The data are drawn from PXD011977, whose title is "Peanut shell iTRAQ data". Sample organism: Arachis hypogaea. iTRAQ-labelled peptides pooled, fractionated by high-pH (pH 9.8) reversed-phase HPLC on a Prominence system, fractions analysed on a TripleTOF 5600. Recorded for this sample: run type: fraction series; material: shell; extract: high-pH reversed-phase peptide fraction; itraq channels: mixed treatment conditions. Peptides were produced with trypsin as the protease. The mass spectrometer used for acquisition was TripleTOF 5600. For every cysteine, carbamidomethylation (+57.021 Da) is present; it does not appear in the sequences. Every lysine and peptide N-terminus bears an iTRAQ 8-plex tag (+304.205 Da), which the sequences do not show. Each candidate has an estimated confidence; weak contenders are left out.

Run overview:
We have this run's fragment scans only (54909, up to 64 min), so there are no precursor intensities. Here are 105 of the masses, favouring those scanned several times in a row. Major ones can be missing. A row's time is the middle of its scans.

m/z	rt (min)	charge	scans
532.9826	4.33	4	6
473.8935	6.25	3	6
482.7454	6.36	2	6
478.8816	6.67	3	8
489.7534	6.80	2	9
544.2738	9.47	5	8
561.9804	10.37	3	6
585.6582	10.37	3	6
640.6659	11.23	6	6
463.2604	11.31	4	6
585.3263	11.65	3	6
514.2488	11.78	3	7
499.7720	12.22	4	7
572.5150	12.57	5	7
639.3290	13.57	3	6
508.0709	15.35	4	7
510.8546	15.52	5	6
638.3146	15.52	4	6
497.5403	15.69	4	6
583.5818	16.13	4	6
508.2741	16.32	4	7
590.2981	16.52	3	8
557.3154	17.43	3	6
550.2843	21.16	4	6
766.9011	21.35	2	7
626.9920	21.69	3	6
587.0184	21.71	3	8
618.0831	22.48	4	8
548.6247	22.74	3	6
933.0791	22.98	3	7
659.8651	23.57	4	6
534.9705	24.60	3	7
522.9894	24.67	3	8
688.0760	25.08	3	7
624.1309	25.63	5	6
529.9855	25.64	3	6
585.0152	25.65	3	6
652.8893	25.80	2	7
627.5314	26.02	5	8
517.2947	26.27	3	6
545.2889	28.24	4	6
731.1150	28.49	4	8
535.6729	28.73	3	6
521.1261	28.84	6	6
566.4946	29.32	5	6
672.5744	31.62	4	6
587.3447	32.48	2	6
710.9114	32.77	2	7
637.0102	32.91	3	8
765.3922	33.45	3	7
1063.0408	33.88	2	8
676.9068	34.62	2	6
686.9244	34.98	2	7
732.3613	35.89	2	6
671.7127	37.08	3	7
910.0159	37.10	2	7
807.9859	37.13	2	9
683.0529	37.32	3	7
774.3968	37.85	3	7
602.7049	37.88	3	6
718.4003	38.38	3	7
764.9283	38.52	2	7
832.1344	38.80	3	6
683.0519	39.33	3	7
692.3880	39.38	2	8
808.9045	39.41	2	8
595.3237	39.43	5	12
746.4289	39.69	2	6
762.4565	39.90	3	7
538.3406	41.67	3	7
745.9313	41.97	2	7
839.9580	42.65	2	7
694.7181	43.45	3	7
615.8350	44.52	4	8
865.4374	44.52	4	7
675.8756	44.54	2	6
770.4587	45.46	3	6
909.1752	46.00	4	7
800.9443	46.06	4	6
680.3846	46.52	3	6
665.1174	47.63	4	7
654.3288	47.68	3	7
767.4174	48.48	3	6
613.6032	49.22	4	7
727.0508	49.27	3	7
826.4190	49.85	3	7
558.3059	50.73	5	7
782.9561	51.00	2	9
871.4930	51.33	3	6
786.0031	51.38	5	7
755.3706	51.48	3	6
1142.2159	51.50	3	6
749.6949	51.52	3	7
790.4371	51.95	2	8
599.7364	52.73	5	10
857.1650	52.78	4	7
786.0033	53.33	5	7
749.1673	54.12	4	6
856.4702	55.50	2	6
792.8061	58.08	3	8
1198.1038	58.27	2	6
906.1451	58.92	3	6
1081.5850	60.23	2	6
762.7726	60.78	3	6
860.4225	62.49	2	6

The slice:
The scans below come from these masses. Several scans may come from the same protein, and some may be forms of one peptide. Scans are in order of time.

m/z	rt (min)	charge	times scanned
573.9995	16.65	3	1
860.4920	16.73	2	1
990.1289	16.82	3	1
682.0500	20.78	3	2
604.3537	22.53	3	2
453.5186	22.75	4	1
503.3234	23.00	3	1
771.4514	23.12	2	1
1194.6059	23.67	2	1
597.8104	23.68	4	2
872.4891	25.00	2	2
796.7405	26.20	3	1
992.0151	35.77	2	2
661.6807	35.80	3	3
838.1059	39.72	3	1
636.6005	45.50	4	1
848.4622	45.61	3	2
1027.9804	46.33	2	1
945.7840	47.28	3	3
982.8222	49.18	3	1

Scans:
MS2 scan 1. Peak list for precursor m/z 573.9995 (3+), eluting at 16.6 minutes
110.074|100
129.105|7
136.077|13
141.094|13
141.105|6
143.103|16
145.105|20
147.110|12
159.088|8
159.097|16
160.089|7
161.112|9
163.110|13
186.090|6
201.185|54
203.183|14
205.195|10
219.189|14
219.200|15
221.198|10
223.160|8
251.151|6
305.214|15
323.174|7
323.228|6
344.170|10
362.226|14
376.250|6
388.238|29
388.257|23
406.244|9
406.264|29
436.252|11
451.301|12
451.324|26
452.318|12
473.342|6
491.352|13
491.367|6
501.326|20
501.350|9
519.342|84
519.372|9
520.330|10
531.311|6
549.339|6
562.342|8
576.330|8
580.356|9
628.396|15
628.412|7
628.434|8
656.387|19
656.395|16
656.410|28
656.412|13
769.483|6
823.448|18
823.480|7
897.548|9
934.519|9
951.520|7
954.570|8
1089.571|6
Peptide candidates:
#1 TLHLQGWEK (prob. 0.99)
Protein: Alkaline/neutral invertase (DS421_19g666290, A0A6B9VFP4)
Peak identities:
| m/z | ion |
|---|---|
| 110.074 | imm. H |
| 305.214 | cleaved tag |
| 406.264 | b1 |
| 451.324 | y1 |
| 491.352 | a2 |
| 501.326 | b2-H2O |
| 519.342 | b2 |
| 562.342 | y2-H2O |
| 580.356 | y2 |
| 628.412 | a3 |
| 656.410 | b3 |
| 769.483 | b4 |
| 823.448 | y4 |
| 897.548 | b5 |
| 951.520 | y5 |
| 954.570 | b6 |

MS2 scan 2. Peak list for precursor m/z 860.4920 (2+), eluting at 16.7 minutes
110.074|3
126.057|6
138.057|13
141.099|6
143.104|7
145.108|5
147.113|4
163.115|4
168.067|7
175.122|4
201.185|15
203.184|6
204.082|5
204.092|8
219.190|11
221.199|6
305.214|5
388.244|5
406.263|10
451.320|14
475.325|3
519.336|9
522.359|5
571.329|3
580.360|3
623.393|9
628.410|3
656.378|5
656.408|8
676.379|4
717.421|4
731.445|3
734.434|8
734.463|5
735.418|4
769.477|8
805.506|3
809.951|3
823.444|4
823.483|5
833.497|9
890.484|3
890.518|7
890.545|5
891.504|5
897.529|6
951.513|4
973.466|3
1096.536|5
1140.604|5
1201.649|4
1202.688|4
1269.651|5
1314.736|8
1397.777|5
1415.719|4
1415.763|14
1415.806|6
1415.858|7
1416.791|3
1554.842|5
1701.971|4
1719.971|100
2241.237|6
Same neutral mass as scan 1, at another charge and at about the same time. The peaks in common include scan 1's b2, b3, b4, b5, y1, y2, y4 and y5.
Peptide candidates:
#1 TLHLQGWEK (prob. 0.99)
Protein: Alkaline/neutral invertase (DS421_19g666290, A0A6B9VFP4)
Peak identities:
| m/z | ion |
|---|---|
| 110.074 | imm. H |
| 406.263 | b1 |
| 451.320 | y1 |
| 519.336 | b2 |
| 580.360 | y2 |
| 628.410 | a3 |
| 656.408 | b3 |
| 769.477 | b4 |
| 823.444 | y4 |
| 897.529 | b5 |
| 951.513 | y5 |
| 1201.649 | y7 |
| 1314.736 | y8 |

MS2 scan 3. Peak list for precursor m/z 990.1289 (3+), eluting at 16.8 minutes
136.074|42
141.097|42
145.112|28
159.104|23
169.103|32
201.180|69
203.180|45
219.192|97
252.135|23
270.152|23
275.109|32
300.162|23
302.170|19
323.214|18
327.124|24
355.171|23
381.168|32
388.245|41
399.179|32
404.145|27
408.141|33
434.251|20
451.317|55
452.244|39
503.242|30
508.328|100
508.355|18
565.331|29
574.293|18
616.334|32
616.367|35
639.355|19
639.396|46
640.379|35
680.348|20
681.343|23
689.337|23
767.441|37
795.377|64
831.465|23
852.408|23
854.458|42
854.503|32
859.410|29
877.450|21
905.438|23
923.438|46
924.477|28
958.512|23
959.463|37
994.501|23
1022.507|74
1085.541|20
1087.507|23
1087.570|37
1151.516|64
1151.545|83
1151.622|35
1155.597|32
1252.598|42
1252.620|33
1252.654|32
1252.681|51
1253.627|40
Peptide candidates:
#1 M[Oxidation]LN[Deamidated]DGAVEYEDGTPATESQMGK (prob. 0.98)
Protein: Cytochrome c domain-containing protein (Ahy_A01g004046, A0A445EV57)
Peak identities:
| m/z | ion |
|---|---|
| 136.074 | imm. Y |
| 451.317 | y1 |
| 452.244 | b1 |
| 508.328 | y2 |
| 565.331 | b2 |
| 680.348 | b3 |
| 767.441 | y4 |
| 795.377 | b4 |
| 852.408 | b5 |
| 854.458 | y5 |
| 905.438 | b6-H2O |
| 923.438 | b6 |
| 958.512 | b7-CH4SO |
| 1022.507 | b7 |
| 1087.507 | y18^2 |
| 1151.545 | b8 |
| 1155.597 | y8 |
| 1252.654 | y9 |

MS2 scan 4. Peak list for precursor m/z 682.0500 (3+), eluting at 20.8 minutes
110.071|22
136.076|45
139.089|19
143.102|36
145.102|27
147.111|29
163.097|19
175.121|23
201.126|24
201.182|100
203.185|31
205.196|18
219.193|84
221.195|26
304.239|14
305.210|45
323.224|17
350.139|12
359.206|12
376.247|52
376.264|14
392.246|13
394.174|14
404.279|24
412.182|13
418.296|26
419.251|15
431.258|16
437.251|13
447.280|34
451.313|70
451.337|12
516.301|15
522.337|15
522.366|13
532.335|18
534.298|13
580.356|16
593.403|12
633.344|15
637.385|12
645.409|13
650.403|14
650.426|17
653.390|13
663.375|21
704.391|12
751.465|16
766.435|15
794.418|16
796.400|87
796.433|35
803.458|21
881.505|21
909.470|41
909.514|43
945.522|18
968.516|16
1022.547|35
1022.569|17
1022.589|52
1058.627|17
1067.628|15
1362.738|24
Peptide candidates:
#1 SLQTSFPVVSGGEK (prob. 0.55)
#2 AASFNIIPSSTGAAK via the M+1 peak (prob. 0.05)
The fragments do not clearly separate these candidates.
Protein: Uncharacterized protein (Ahy_A01g003701, A0A445ETZ8), if the peptide is right
Peak identities (best match):
| m/z | ion |
|---|---|
| 392.246 | b1 |
| 451.313 | y1 |
| 580.356 | y2 |
| 637.385 | y3 |
| 803.458 | b5-H2O |
| 1058.627 | y8-H2O |

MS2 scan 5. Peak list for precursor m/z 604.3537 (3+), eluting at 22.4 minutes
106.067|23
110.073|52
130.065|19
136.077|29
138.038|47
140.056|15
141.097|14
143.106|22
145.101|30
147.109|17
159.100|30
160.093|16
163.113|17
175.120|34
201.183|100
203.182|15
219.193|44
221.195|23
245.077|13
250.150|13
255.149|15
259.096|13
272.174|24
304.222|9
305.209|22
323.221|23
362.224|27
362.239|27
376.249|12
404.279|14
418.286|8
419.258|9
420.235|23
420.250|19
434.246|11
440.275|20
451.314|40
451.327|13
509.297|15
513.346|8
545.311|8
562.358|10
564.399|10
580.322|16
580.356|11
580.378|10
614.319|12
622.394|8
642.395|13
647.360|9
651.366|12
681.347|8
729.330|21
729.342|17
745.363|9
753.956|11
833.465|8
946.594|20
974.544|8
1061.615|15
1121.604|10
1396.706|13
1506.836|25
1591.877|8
Peptide candidates:
#1 FGAAVDELKPR (prob. 0.90)
Protein: Coatomer subunit gamma (Ahy_A03g016545, A0A445E3K4)
Peak identities:
| m/z | ion |
|---|---|
| 175.120 | y1 |
| 255.149 | y2-NH3 |
| 272.174 | y2 |
| 305.209 | cleaved tag |
| 509.297 | b2 |
| 651.366 | b4 |
| 946.594 | y5 |
| 1061.615 | y6 |

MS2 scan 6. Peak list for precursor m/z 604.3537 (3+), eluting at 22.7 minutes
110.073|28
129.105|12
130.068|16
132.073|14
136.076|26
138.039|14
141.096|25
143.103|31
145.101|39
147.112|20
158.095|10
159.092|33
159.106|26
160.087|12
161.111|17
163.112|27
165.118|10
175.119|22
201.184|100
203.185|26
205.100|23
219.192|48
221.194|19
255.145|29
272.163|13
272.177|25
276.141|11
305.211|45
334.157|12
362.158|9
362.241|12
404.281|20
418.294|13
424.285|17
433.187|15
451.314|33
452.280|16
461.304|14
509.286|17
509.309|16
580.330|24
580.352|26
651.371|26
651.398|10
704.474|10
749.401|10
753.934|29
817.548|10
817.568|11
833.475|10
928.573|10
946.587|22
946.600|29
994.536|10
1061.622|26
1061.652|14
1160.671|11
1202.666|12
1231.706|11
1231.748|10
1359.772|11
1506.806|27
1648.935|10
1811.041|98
Same precursor as scan 5 and at about the same time. Shared peaks include that scan's b2, b4, y1, y2, y5 and y6.
Peptide candidates:
#1 FGAAVDELKPR (prob. 0.99)
Protein: Coatomer subunit gamma (Ahy_A03g016545, A0A445E3K4)
Peak identities:
| m/z | ion |
|---|---|
| 158.095 | y1-NH3 |
| 175.119 | y1 |
| 255.145 | y2-NH3 |
| 272.177 | y2 |
| 305.211 | cleaved tag |
| 424.285 | a1 |
| 452.280 | b1 |
| 509.309 | b2 |
| 580.330 | b3 |
| 651.371 | b4 |
| 704.474 | y3 |
| 817.548 | y4 |
| 928.573 | y5-H2O |
| 946.600 | y5 |
| 1061.622 | y6 |
| 1160.671 | y7 |
| 1231.748 | y8 |
| 1359.772 | y10 |

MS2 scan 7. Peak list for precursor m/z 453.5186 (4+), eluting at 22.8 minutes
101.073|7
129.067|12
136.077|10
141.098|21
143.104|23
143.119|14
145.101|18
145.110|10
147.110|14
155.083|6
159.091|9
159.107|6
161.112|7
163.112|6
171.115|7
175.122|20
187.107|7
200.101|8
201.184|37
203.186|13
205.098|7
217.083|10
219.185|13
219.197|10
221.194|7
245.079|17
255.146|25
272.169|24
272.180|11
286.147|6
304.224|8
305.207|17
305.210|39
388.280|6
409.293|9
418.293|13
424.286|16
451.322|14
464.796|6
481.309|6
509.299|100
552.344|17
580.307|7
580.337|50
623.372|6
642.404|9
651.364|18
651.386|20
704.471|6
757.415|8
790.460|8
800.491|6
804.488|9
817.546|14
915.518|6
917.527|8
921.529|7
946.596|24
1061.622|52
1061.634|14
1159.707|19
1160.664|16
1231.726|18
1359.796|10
Same neutral mass as scan 5, in a different charge state and at about the same time. Shared peaks include scan 5's b2, y1, y2, y5 and y6.
Peptide candidates:
#1 FGAAVDELKPR (prob. 0.99)
Protein: Coatomer subunit gamma (Ahy_A03g016545, A0A445E3K4)
Peak identities:
| m/z | ion |
|---|---|
| 129.067 | internal-GA |
| 175.122 | y1 |
| 200.101 | internal-GAA |
| 255.146 | y2-NH3 |
| 272.169 | y2 |
| 305.210 | cleaved tag |
| 424.286 | a1 |
| 464.796 | y5-H2O^2 |
| 481.309 | a2 |
| 509.299 | b2 |
| 552.344 | a3 |
| 580.337 | b3 |
| 704.471 | y3 |
| 790.460 | internal-DELK |
| 817.546 | y4 |
| 946.596 | y5 |
| 1061.622 | y6 |
| 1231.726 | y8 |
| 1359.796 | y10 |

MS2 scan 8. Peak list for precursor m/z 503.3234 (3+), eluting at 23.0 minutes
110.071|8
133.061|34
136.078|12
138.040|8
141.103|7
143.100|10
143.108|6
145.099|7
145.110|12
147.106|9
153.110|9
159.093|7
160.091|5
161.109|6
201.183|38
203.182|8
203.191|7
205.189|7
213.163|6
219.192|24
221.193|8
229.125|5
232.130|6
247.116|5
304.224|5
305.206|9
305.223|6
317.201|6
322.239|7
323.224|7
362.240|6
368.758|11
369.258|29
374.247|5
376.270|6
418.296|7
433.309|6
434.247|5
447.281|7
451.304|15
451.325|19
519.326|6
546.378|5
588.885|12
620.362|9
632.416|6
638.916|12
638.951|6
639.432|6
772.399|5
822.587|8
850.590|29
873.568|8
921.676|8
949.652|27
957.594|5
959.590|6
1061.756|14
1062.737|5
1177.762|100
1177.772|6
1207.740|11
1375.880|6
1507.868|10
Peptide candidates:
#1 KLVLDVVN (prob. 0.99)
Protein: Cytochrome c domain-containing protein (Ahy_A01g004046, A0A445EV57)
Peak identities:
| m/z | ion |
|---|---|
| 133.061 | y1 |
| 232.130 | y2 |
| 369.258 | b1^2 |
| 638.916 | b6^2 |
| 822.587 | a2 |
| 850.590 | b2 |
| 921.676 | a3 |
| 949.652 | b3 |
| 1062.737 | b4 |
| 1177.772 | b5 |
| 1375.880 | b7 |

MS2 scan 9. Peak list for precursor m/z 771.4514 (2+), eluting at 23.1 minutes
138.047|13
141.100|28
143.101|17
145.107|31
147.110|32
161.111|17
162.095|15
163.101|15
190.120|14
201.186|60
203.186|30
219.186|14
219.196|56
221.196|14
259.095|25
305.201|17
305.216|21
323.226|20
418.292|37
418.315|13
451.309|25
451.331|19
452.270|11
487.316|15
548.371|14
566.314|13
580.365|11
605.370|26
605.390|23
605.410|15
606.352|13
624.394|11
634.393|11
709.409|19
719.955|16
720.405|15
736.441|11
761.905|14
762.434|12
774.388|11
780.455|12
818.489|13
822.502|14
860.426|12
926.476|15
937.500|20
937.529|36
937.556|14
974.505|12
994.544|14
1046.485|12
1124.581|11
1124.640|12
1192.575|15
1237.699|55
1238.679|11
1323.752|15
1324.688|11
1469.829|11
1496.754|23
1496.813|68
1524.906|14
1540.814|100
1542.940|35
Peptide candidates:
#1 LSFGLDGPK (prob. 0.99)
Protein: Coatomer subunit gamma (Ahy_A03g016545, A0A445E3K4)
Peak identities:
| m/z | ion |
|---|---|
| 418.292 | b1 |
| 487.316 | b2-H2O |
| 548.371 | y2 |
| 605.390 | y3 |
| 624.394 | a3 |
| 634.393 | b3-H2O |
| 709.409 | b4 |
| 720.405 | y4 |
| 822.502 | b5 |
| 937.529 | b6 |
| 994.544 | b7 |
| 1124.640 | y8 |

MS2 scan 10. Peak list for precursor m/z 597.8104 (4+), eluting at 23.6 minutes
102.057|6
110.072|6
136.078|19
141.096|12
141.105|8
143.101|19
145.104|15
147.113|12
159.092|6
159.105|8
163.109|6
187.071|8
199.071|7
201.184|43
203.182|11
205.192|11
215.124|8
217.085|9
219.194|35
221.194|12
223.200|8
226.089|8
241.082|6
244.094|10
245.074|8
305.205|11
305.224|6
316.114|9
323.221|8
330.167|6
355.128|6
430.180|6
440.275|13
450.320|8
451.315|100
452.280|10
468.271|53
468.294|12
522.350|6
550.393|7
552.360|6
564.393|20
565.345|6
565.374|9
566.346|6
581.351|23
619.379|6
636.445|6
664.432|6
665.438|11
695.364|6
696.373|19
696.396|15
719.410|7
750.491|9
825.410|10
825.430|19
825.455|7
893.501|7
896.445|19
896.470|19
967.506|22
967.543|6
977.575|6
Peptide candidates:
#1 YLN[Deamidated]EAALGEENEDAIK (prob. 0.98)
Protein: Ribulose bisphosphate carboxylase/oxygenase activase, chloroplastic (Ahy_A02g007075, A0A445EBQ2)
Peak identities:
| m/z | ion |
|---|---|
| 136.078 | imm. Y |
| 316.114 | internal-N[Deamidated]EA |
| 440.275 | a1 |
| 451.315 | y1 |
| 468.271 | b1 |
| 564.393 | y2 |
| 581.351 | b2 |
| 696.396 | b3 |
| 825.430 | b4 |
| 896.470 | b5 |
| 967.506 | b6 |

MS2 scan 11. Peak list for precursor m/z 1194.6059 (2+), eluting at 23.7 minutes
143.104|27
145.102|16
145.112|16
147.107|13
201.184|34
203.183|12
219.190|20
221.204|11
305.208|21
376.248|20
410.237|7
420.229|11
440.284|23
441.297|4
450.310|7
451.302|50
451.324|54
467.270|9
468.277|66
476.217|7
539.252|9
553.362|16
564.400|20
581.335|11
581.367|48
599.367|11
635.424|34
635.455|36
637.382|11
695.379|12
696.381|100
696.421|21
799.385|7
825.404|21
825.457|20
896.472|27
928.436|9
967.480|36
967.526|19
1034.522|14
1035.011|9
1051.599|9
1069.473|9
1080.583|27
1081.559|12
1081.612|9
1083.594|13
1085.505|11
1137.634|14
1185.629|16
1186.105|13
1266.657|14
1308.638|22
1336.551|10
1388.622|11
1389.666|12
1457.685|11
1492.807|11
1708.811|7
The same neutral mass as scan 10, in a different charge state and at about the same time. Recurring here: scan 10's b1, b3, b5, y1 and y2.
Peptide candidates:
#1 YLN[Deamidated]EAALGEENEDAIK (prob. 0.99)
Protein: Ribulose bisphosphate carboxylase/oxygenase activase, chloroplastic (Ahy_A02g007075, A0A445EBQ2)
Peak identities:
| m/z | ion |
|---|---|
| 440.284 | a1 |
| 451.324 | y1 |
| 468.277 | b1 |
| 553.362 | a2 |
| 564.400 | y2 |
| 581.367 | b2 |
| 696.381 | b3 |
| 896.472 | b5 |
| 1080.583 | b7 |
| 1185.629 | prec-H2O^2 |
| 1186.105 | prec-NH3^2 |
| 1266.657 | b9 |
| 1308.638 | y9 |
| 1492.807 | y11 |

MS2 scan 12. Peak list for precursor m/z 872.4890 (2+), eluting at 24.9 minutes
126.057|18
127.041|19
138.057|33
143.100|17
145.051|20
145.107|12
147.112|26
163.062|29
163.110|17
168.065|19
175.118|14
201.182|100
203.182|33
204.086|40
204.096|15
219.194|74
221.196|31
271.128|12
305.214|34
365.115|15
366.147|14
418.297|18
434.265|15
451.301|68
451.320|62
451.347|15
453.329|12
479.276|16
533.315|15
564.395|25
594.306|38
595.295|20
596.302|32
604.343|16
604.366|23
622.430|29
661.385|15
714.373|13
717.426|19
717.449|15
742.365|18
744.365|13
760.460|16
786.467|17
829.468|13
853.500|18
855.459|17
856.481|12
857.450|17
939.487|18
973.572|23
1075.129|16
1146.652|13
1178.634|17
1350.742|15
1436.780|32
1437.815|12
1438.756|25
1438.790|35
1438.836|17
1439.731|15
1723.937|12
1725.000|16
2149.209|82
Peptide candidates:
#1 LGEGVMPASFK (prob. 0.90)
Protein: Alkaline/neutral invertase (DS421_19g666290, A0A6B9VFP4)
Peak identities:
| m/z | ion |
|---|---|
| 305.214 | cleaved tag |
| 418.297 | b1 |
| 451.320 | y1 |
| 533.315 | y7-H2O^2 |
| 604.366 | b3 |
| 661.385 | b4 |
| 760.460 | b5 |
| 853.500 | y5 |

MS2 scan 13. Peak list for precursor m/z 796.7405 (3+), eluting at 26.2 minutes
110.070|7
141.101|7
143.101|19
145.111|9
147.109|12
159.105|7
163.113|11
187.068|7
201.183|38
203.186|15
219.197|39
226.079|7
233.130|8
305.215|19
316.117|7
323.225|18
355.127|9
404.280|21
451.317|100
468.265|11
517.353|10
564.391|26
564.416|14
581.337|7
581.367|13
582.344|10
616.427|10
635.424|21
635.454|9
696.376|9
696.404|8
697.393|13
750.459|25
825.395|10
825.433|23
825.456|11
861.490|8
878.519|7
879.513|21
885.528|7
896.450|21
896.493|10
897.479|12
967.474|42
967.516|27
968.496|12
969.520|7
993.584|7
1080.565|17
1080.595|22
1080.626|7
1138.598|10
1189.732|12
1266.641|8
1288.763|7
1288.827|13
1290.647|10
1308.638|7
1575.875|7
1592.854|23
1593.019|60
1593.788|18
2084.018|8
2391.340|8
Same neutral mass as scan 11, at another charge, but 3 min later. Shared peaks include scan 11's b1, b2, b3, b7, b9, y1, y2 and y9.
Peptide candidates:
#1 YLN[Deamidated]EAALGEENEDAIK (prob. 0.95)
Protein: Ribulose bisphosphate carboxylase/oxygenase activase, chloroplastic (Ahy_A02g007075, A0A445EBQ2)
Peak identities:
| m/z | ion |
|---|---|
| 451.317 | y1 |
| 468.265 | b1 |
| 564.391 | y2 |
| 581.367 | b2 |
| 635.424 | y3 |
| 696.376 | b3 |
| 750.459 | y4 |
| 825.433 | b4 |
| 861.490 | y5-H2O |
| 879.513 | y5 |
| 896.450 | b5 |
| 967.516 | b6 |
| 1080.595 | b7 |
| 1266.641 | b9 |
| 1290.647 | y9-H2O |
| 1308.638 | y9 |

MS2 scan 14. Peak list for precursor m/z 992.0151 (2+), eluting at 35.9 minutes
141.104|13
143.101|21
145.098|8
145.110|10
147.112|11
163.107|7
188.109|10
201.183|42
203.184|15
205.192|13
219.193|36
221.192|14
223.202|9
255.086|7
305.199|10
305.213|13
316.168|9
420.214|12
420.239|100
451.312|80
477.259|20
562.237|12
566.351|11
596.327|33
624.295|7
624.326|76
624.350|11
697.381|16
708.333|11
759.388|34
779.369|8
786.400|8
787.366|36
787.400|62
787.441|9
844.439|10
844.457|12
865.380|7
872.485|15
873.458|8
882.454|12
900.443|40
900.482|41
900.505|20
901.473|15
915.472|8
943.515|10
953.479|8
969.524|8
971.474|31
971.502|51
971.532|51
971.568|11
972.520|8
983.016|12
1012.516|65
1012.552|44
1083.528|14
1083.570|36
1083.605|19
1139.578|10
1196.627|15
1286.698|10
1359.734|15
Peptide candidates:
#1 DGFYIAPAFMDK (prob. 0.99)
Protein: Ribulose bisphosphate carboxylase/oxygenase activase, chloroplastic (Ahy_A02g007075, A0A445EBQ2)
Peak identities:
| m/z | ion |
|---|---|
| 305.213 | cleaved tag |
| 316.168 | internal-PAF |
| 420.239 | b1 |
| 451.312 | y1 |
| 477.259 | b2 |
| 562.237 | internal-PAFMD |
| 566.351 | y2 |
| 596.327 | a3 |
| 624.326 | b3 |
| 697.381 | y3 |
| 787.400 | b4 |
| 844.457 | y4 |
| 872.485 | a5 |
| 882.454 | b5-H2O |
| 900.482 | b5 |
| 943.515 | a6 |
| 971.502 | b6 |
| 983.016 | prec-H2O^2 |
| 1012.552 | y6 |
| 1083.570 | y7 |
| 1286.698 | b9 |
| 1359.734 | y9 |

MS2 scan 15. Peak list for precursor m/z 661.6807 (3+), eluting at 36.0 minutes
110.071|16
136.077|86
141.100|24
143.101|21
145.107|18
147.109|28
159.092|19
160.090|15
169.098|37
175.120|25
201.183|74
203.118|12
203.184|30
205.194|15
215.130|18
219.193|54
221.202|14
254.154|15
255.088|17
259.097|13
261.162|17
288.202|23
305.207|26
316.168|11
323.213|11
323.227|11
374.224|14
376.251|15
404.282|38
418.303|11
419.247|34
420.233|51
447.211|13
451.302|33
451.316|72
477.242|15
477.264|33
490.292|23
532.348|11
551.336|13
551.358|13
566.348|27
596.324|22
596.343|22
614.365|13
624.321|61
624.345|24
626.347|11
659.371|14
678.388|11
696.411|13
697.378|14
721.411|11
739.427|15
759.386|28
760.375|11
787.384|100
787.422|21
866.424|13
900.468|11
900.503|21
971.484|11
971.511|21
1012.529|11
The same neutral mass as scan 14, at another charge and at about the same time. Shared peaks include scan 14's b2, b3, b4, b5, b6, y1, y2 and y3.
Peptide candidates:
#1 DGFYIAPAFMDK (prob. 0.99)
Protein: Ribulose bisphosphate carboxylase/oxygenase activase, chloroplastic (Ahy_A02g007075, A0A445EBQ2)
Peak identities:
| m/z | ion |
|---|---|
| 136.077 | imm. Y |
| 305.207 | cleaved tag |
| 420.233 | b1 |
| 451.316 | y1 |
| 477.264 | b2 |
| 566.348 | y2 |
| 596.343 | a3 |
| 624.321 | b3 |
| 697.378 | y3 |
| 759.386 | a4 |
| 787.384 | b4 |
| 900.468 | b5 |
| 971.511 | b6 |
| 1012.529 | y6 |

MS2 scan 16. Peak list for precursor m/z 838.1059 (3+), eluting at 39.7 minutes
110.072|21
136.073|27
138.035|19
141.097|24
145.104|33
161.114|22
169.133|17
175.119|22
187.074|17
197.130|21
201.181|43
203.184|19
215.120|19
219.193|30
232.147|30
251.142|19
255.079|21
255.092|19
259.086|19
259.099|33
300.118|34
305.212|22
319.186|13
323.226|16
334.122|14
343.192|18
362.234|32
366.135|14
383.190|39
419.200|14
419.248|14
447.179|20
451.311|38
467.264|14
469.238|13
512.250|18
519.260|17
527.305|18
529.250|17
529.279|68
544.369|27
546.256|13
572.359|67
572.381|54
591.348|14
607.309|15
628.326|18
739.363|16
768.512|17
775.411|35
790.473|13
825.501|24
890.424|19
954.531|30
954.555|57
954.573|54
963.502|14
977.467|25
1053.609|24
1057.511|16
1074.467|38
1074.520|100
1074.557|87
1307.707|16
Peptide candidates:
#1 GPLPVGEVANSIPSDFVPAEGR (prob. 0.99)
Protein: Uncharacterized protein (Ahy_A01g003701, A0A445ETZ8)
Peak identities:
| m/z | ion |
|---|---|
| 175.119 | y1 |
| 300.118 | internal-PSD |
| 305.212 | cleaved tag |
| 362.234 | b1 |
| 383.190 | internal-PVGE |
| 512.250 | y5-NH3 |
| 529.250 | y10-NH3^2 |
| 529.279 | y5 |
| 544.369 | a3 |
| 546.256 | internal-PSDFV |
| 775.411 | y7 |
| 825.501 | b6 |
| 890.424 | y8 |
| 954.555 | b7 |
| 977.467 | y9 |
| 1053.609 | b8 |
| 1074.520 | y10 |
| 1307.707 | b11-H2O |

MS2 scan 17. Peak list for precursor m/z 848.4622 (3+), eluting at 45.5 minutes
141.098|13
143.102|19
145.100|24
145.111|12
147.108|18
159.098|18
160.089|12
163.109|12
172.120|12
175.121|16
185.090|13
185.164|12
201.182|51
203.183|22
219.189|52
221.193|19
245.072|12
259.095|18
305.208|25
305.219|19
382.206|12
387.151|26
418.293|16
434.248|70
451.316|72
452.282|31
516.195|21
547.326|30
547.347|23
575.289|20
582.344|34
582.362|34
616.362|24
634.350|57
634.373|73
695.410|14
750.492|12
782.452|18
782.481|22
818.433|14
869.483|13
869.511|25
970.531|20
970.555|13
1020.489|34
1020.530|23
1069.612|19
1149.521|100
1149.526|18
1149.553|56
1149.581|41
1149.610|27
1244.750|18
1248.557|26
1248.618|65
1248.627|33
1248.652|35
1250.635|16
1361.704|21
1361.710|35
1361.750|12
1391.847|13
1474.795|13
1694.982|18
Peptide candidates:
#1 ELSPSSDEVIIVTSSLMK (prob. 0.99)
Protein: Coatomer subunit gamma (Ahy_A03g016545, A0A445E3K4)
Peak identities:
| m/z | ion |
|---|---|
| 387.151 | internal-PSSD |
| 434.248 | b1 |
| 451.316 | y1 |
| 516.195 | internal-PSSDE |
| 547.347 | b2 |
| 582.362 | y2 |
| 616.362 | b3-H2O |
| 634.373 | b3 |
| 782.481 | y4 |
| 869.511 | y5 |
| 970.555 | y6 |
| 1020.530 | b7 |
| 1069.612 | y7 |
| 1149.553 | b8 |
| 1248.627 | b9 |
| 1361.710 | b10 |
| 1474.795 | b11 |

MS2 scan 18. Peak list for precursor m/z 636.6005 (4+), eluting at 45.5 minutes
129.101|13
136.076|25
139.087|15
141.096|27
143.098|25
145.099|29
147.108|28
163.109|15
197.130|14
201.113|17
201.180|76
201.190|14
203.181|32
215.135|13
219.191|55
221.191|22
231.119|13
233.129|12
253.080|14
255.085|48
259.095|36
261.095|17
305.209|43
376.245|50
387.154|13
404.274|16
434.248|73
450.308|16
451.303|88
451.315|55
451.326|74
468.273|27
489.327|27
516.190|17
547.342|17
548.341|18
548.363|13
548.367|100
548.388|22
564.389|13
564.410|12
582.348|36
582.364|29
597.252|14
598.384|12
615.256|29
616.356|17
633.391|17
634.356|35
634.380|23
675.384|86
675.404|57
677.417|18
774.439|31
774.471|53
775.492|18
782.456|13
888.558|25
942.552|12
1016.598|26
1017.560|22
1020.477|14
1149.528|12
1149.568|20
Same neutral mass as scan 17, at another charge and at about the same time. Recurring here: scan 17's b1, b2, b3, b8, y1 and y2.
Peptide candidates:
#1 ELSPSSDEVIIVTSSLMK (prob. 0.90)
Protein: Coatomer subunit gamma (Ahy_A03g016545, A0A445E3K4)
Peak identities:
| m/z | ion |
|---|---|
| 434.248 | b1 |
| 451.315 | y1 |
| 547.342 | b2 |
| 582.364 | y2 |
| 616.356 | b3-H2O |
| 634.380 | b3 |
| 1149.568 | b8 |

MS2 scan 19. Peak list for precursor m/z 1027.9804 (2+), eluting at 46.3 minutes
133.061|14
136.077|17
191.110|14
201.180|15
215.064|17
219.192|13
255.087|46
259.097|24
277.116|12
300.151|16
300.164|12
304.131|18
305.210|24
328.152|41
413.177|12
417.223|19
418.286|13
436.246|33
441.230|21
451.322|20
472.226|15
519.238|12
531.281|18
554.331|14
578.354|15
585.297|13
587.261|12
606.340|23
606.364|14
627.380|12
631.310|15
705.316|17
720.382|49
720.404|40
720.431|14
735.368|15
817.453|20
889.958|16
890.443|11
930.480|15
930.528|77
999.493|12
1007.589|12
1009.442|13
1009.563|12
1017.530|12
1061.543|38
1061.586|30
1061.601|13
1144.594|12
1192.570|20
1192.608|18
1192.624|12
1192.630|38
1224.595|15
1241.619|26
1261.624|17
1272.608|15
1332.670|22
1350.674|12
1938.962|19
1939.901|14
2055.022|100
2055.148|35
Peptide candidates:
#1 MGINPIMMSAGELESGN (prob. 0.99)
Protein: Ribulose bisphosphate carboxylase/oxygenase activase, chloroplastic (Ahy_A02g007075, A0A445EBQ2)
Peak identities:
| m/z | ion |
|---|---|
| 133.061 | y1 |
| 277.116 | y3 |
| 436.246 | b1 |
| 519.238 | y5 |
| 578.354 | a3 |
| 606.364 | b3 |
| 705.316 | y7 |
| 720.404 | b4 |
| 817.453 | b5 |
| 930.528 | b6 |
| 1061.586 | b7 |
| 1192.624 | b8 |
| 1261.624 | b9-H2O |
| 1332.670 | b10-H2O |
| 1350.674 | b10 |

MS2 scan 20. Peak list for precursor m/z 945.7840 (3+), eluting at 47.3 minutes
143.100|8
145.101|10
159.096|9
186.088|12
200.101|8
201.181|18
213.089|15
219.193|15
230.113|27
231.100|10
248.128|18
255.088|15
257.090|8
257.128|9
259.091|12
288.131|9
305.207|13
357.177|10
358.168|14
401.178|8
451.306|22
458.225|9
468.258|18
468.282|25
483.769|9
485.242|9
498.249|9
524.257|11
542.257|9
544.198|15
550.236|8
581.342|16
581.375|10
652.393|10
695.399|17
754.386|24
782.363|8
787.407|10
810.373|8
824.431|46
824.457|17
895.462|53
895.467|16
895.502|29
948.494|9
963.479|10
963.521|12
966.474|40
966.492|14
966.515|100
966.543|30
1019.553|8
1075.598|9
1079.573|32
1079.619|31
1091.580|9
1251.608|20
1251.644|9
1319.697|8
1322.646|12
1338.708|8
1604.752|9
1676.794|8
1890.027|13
Peptide candidates:
#1 YLNEAALGDANADAINSGTFFGAQT (prob. 0.90)
Protein: a variant or close relative of Ribulose bisphosphate carboxylase/oxygenase activase, chloroplastic (Ahy_A02g007075, A0A445EBQ2)
Peak identities:
| m/z | ion |
|---|---|
| 230.113 | y2-H2O |
| 231.100 | y2-NH3 |
| 248.128 | y2 |
| 257.128 | internal-ANA |
| 357.177 | internal-LNE |
| 358.168 | y4-H2O |
| 468.282 | b1 |
| 695.399 | b3 |
| 810.373 | y8-H2O |
| 824.457 | b4 |
| 895.467 | b5 |
| 948.494 | b6-H2O |
| 966.515 | b6 |
| 1079.619 | b7 |
| 1251.644 | b9 |
| 1676.794 | b14-NH3 |

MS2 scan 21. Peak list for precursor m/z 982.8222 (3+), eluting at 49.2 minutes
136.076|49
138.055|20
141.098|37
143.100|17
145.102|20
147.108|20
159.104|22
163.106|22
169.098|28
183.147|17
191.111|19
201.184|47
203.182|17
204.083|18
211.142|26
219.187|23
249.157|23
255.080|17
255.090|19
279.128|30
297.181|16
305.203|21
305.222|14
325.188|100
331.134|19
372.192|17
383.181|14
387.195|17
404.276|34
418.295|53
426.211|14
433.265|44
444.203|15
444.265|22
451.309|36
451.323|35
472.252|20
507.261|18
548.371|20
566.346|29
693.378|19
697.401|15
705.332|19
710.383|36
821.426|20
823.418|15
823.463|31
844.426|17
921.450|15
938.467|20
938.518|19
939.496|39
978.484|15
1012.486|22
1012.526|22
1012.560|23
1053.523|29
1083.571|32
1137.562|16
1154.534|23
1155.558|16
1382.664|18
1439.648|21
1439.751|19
Peptide candidates: unassigned

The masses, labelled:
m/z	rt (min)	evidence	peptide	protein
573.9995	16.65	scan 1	TLHLQGWEK	Alkaline/neutral invertase (A0A6B9VFP4)
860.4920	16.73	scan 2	TLHLQGWEK	Alkaline/neutral invertase (A0A6B9VFP4)
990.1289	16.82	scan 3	M[Oxidation]LN[Deamidated]DGAVEYEDGTPATESQMGK	Cytochrome c domain-containing protein (A0A445EV57)
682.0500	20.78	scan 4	SLQTSFPVVSGGEK (uncertain)	Uncharacterized protein (A0A445ETZ8), if the peptide is right
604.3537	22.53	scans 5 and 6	FGAAVDELKPR	Coatomer subunit gamma (A0A445E3K4)
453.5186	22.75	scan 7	FGAAVDELKPR	Coatomer subunit gamma (A0A445E3K4)
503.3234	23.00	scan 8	KLVLDVVN	Cytochrome c domain-containing protein (A0A445EV57)
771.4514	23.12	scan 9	LSFGLDGPK	Coatomer subunit gamma (A0A445E3K4)
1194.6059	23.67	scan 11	YLN[Deamidated]EAALGEENEDAIK	Ribulose bisphosphate carboxylase/oxygenase activase, chloroplastic (A0A445EBQ2)
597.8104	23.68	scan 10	YLN[Deamidated]EAALGEENEDAIK	Ribulose bisphosphate carboxylase/oxygenase activase, chloroplastic (A0A445EBQ2)
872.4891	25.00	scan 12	LGEGVMPASFK	Alkaline/neutral invertase (A0A6B9VFP4)
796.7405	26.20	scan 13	YLN[Deamidated]EAALGEENEDAIK	Ribulose bisphosphate carboxylase/oxygenase activase, chloroplastic (A0A445EBQ2)
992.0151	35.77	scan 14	DGFYIAPAFMDK	Ribulose bisphosphate carboxylase/oxygenase activase, chloroplastic (A0A445EBQ2)
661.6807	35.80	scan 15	DGFYIAPAFMDK	Ribulose bisphosphate carboxylase/oxygenase activase, chloroplastic (A0A445EBQ2)
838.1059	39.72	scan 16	GPLPVGEVANSIPSDFVPAEGR	Uncharacterized protein (A0A445ETZ8)
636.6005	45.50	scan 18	ELSPSSDEVIIVTSSLMK	Coatomer subunit gamma (A0A445E3K4)
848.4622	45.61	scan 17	ELSPSSDEVIIVTSSLMK	Coatomer subunit gamma (A0A445E3K4)
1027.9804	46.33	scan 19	MGINPIMMSAGELESGN	Ribulose bisphosphate carboxylase/oxygenase activase, chloroplastic (A0A445EBQ2)
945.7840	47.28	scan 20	YLNEAALGDANADAINSGTFFGAQT	a variant or close relative of Ribulose bisphosphate carboxylase/oxygenase activase, chloroplastic (A0A445EBQ2)
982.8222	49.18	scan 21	unassigned	-

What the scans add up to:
- Scans 1, 2 and 12: 2 peptides of Alkaline/neutral invertase (DS421_19g666290, A0A6B9VFP4). These scans cover residues 155-163 and 170-180 of its 555 residues.
- Scans 3 and 8: 2 peptides of Cytochrome c domain-containing protein (Ahy_A01g004046, A0A445EV57). These scans cover residues 229-250 and 300-307 of its 307 residues.
- Scans 5, 6, 7, 9, 17 and 18: 3 peptides of Coatomer subunit gamma (Ahy_A03g016545, A0A445E3K4). These scans cover residues 96-113, 503-513 and 853-861 of its 1768 residues.
- Scans 10, 11, 13, 14, 15, 19 and 20: 4 peptides of Ribulose bisphosphate carboxylase/oxygenase activase, chloroplastic (Ahy_A02g007075, A0A445EBQ2) or of its close relatives.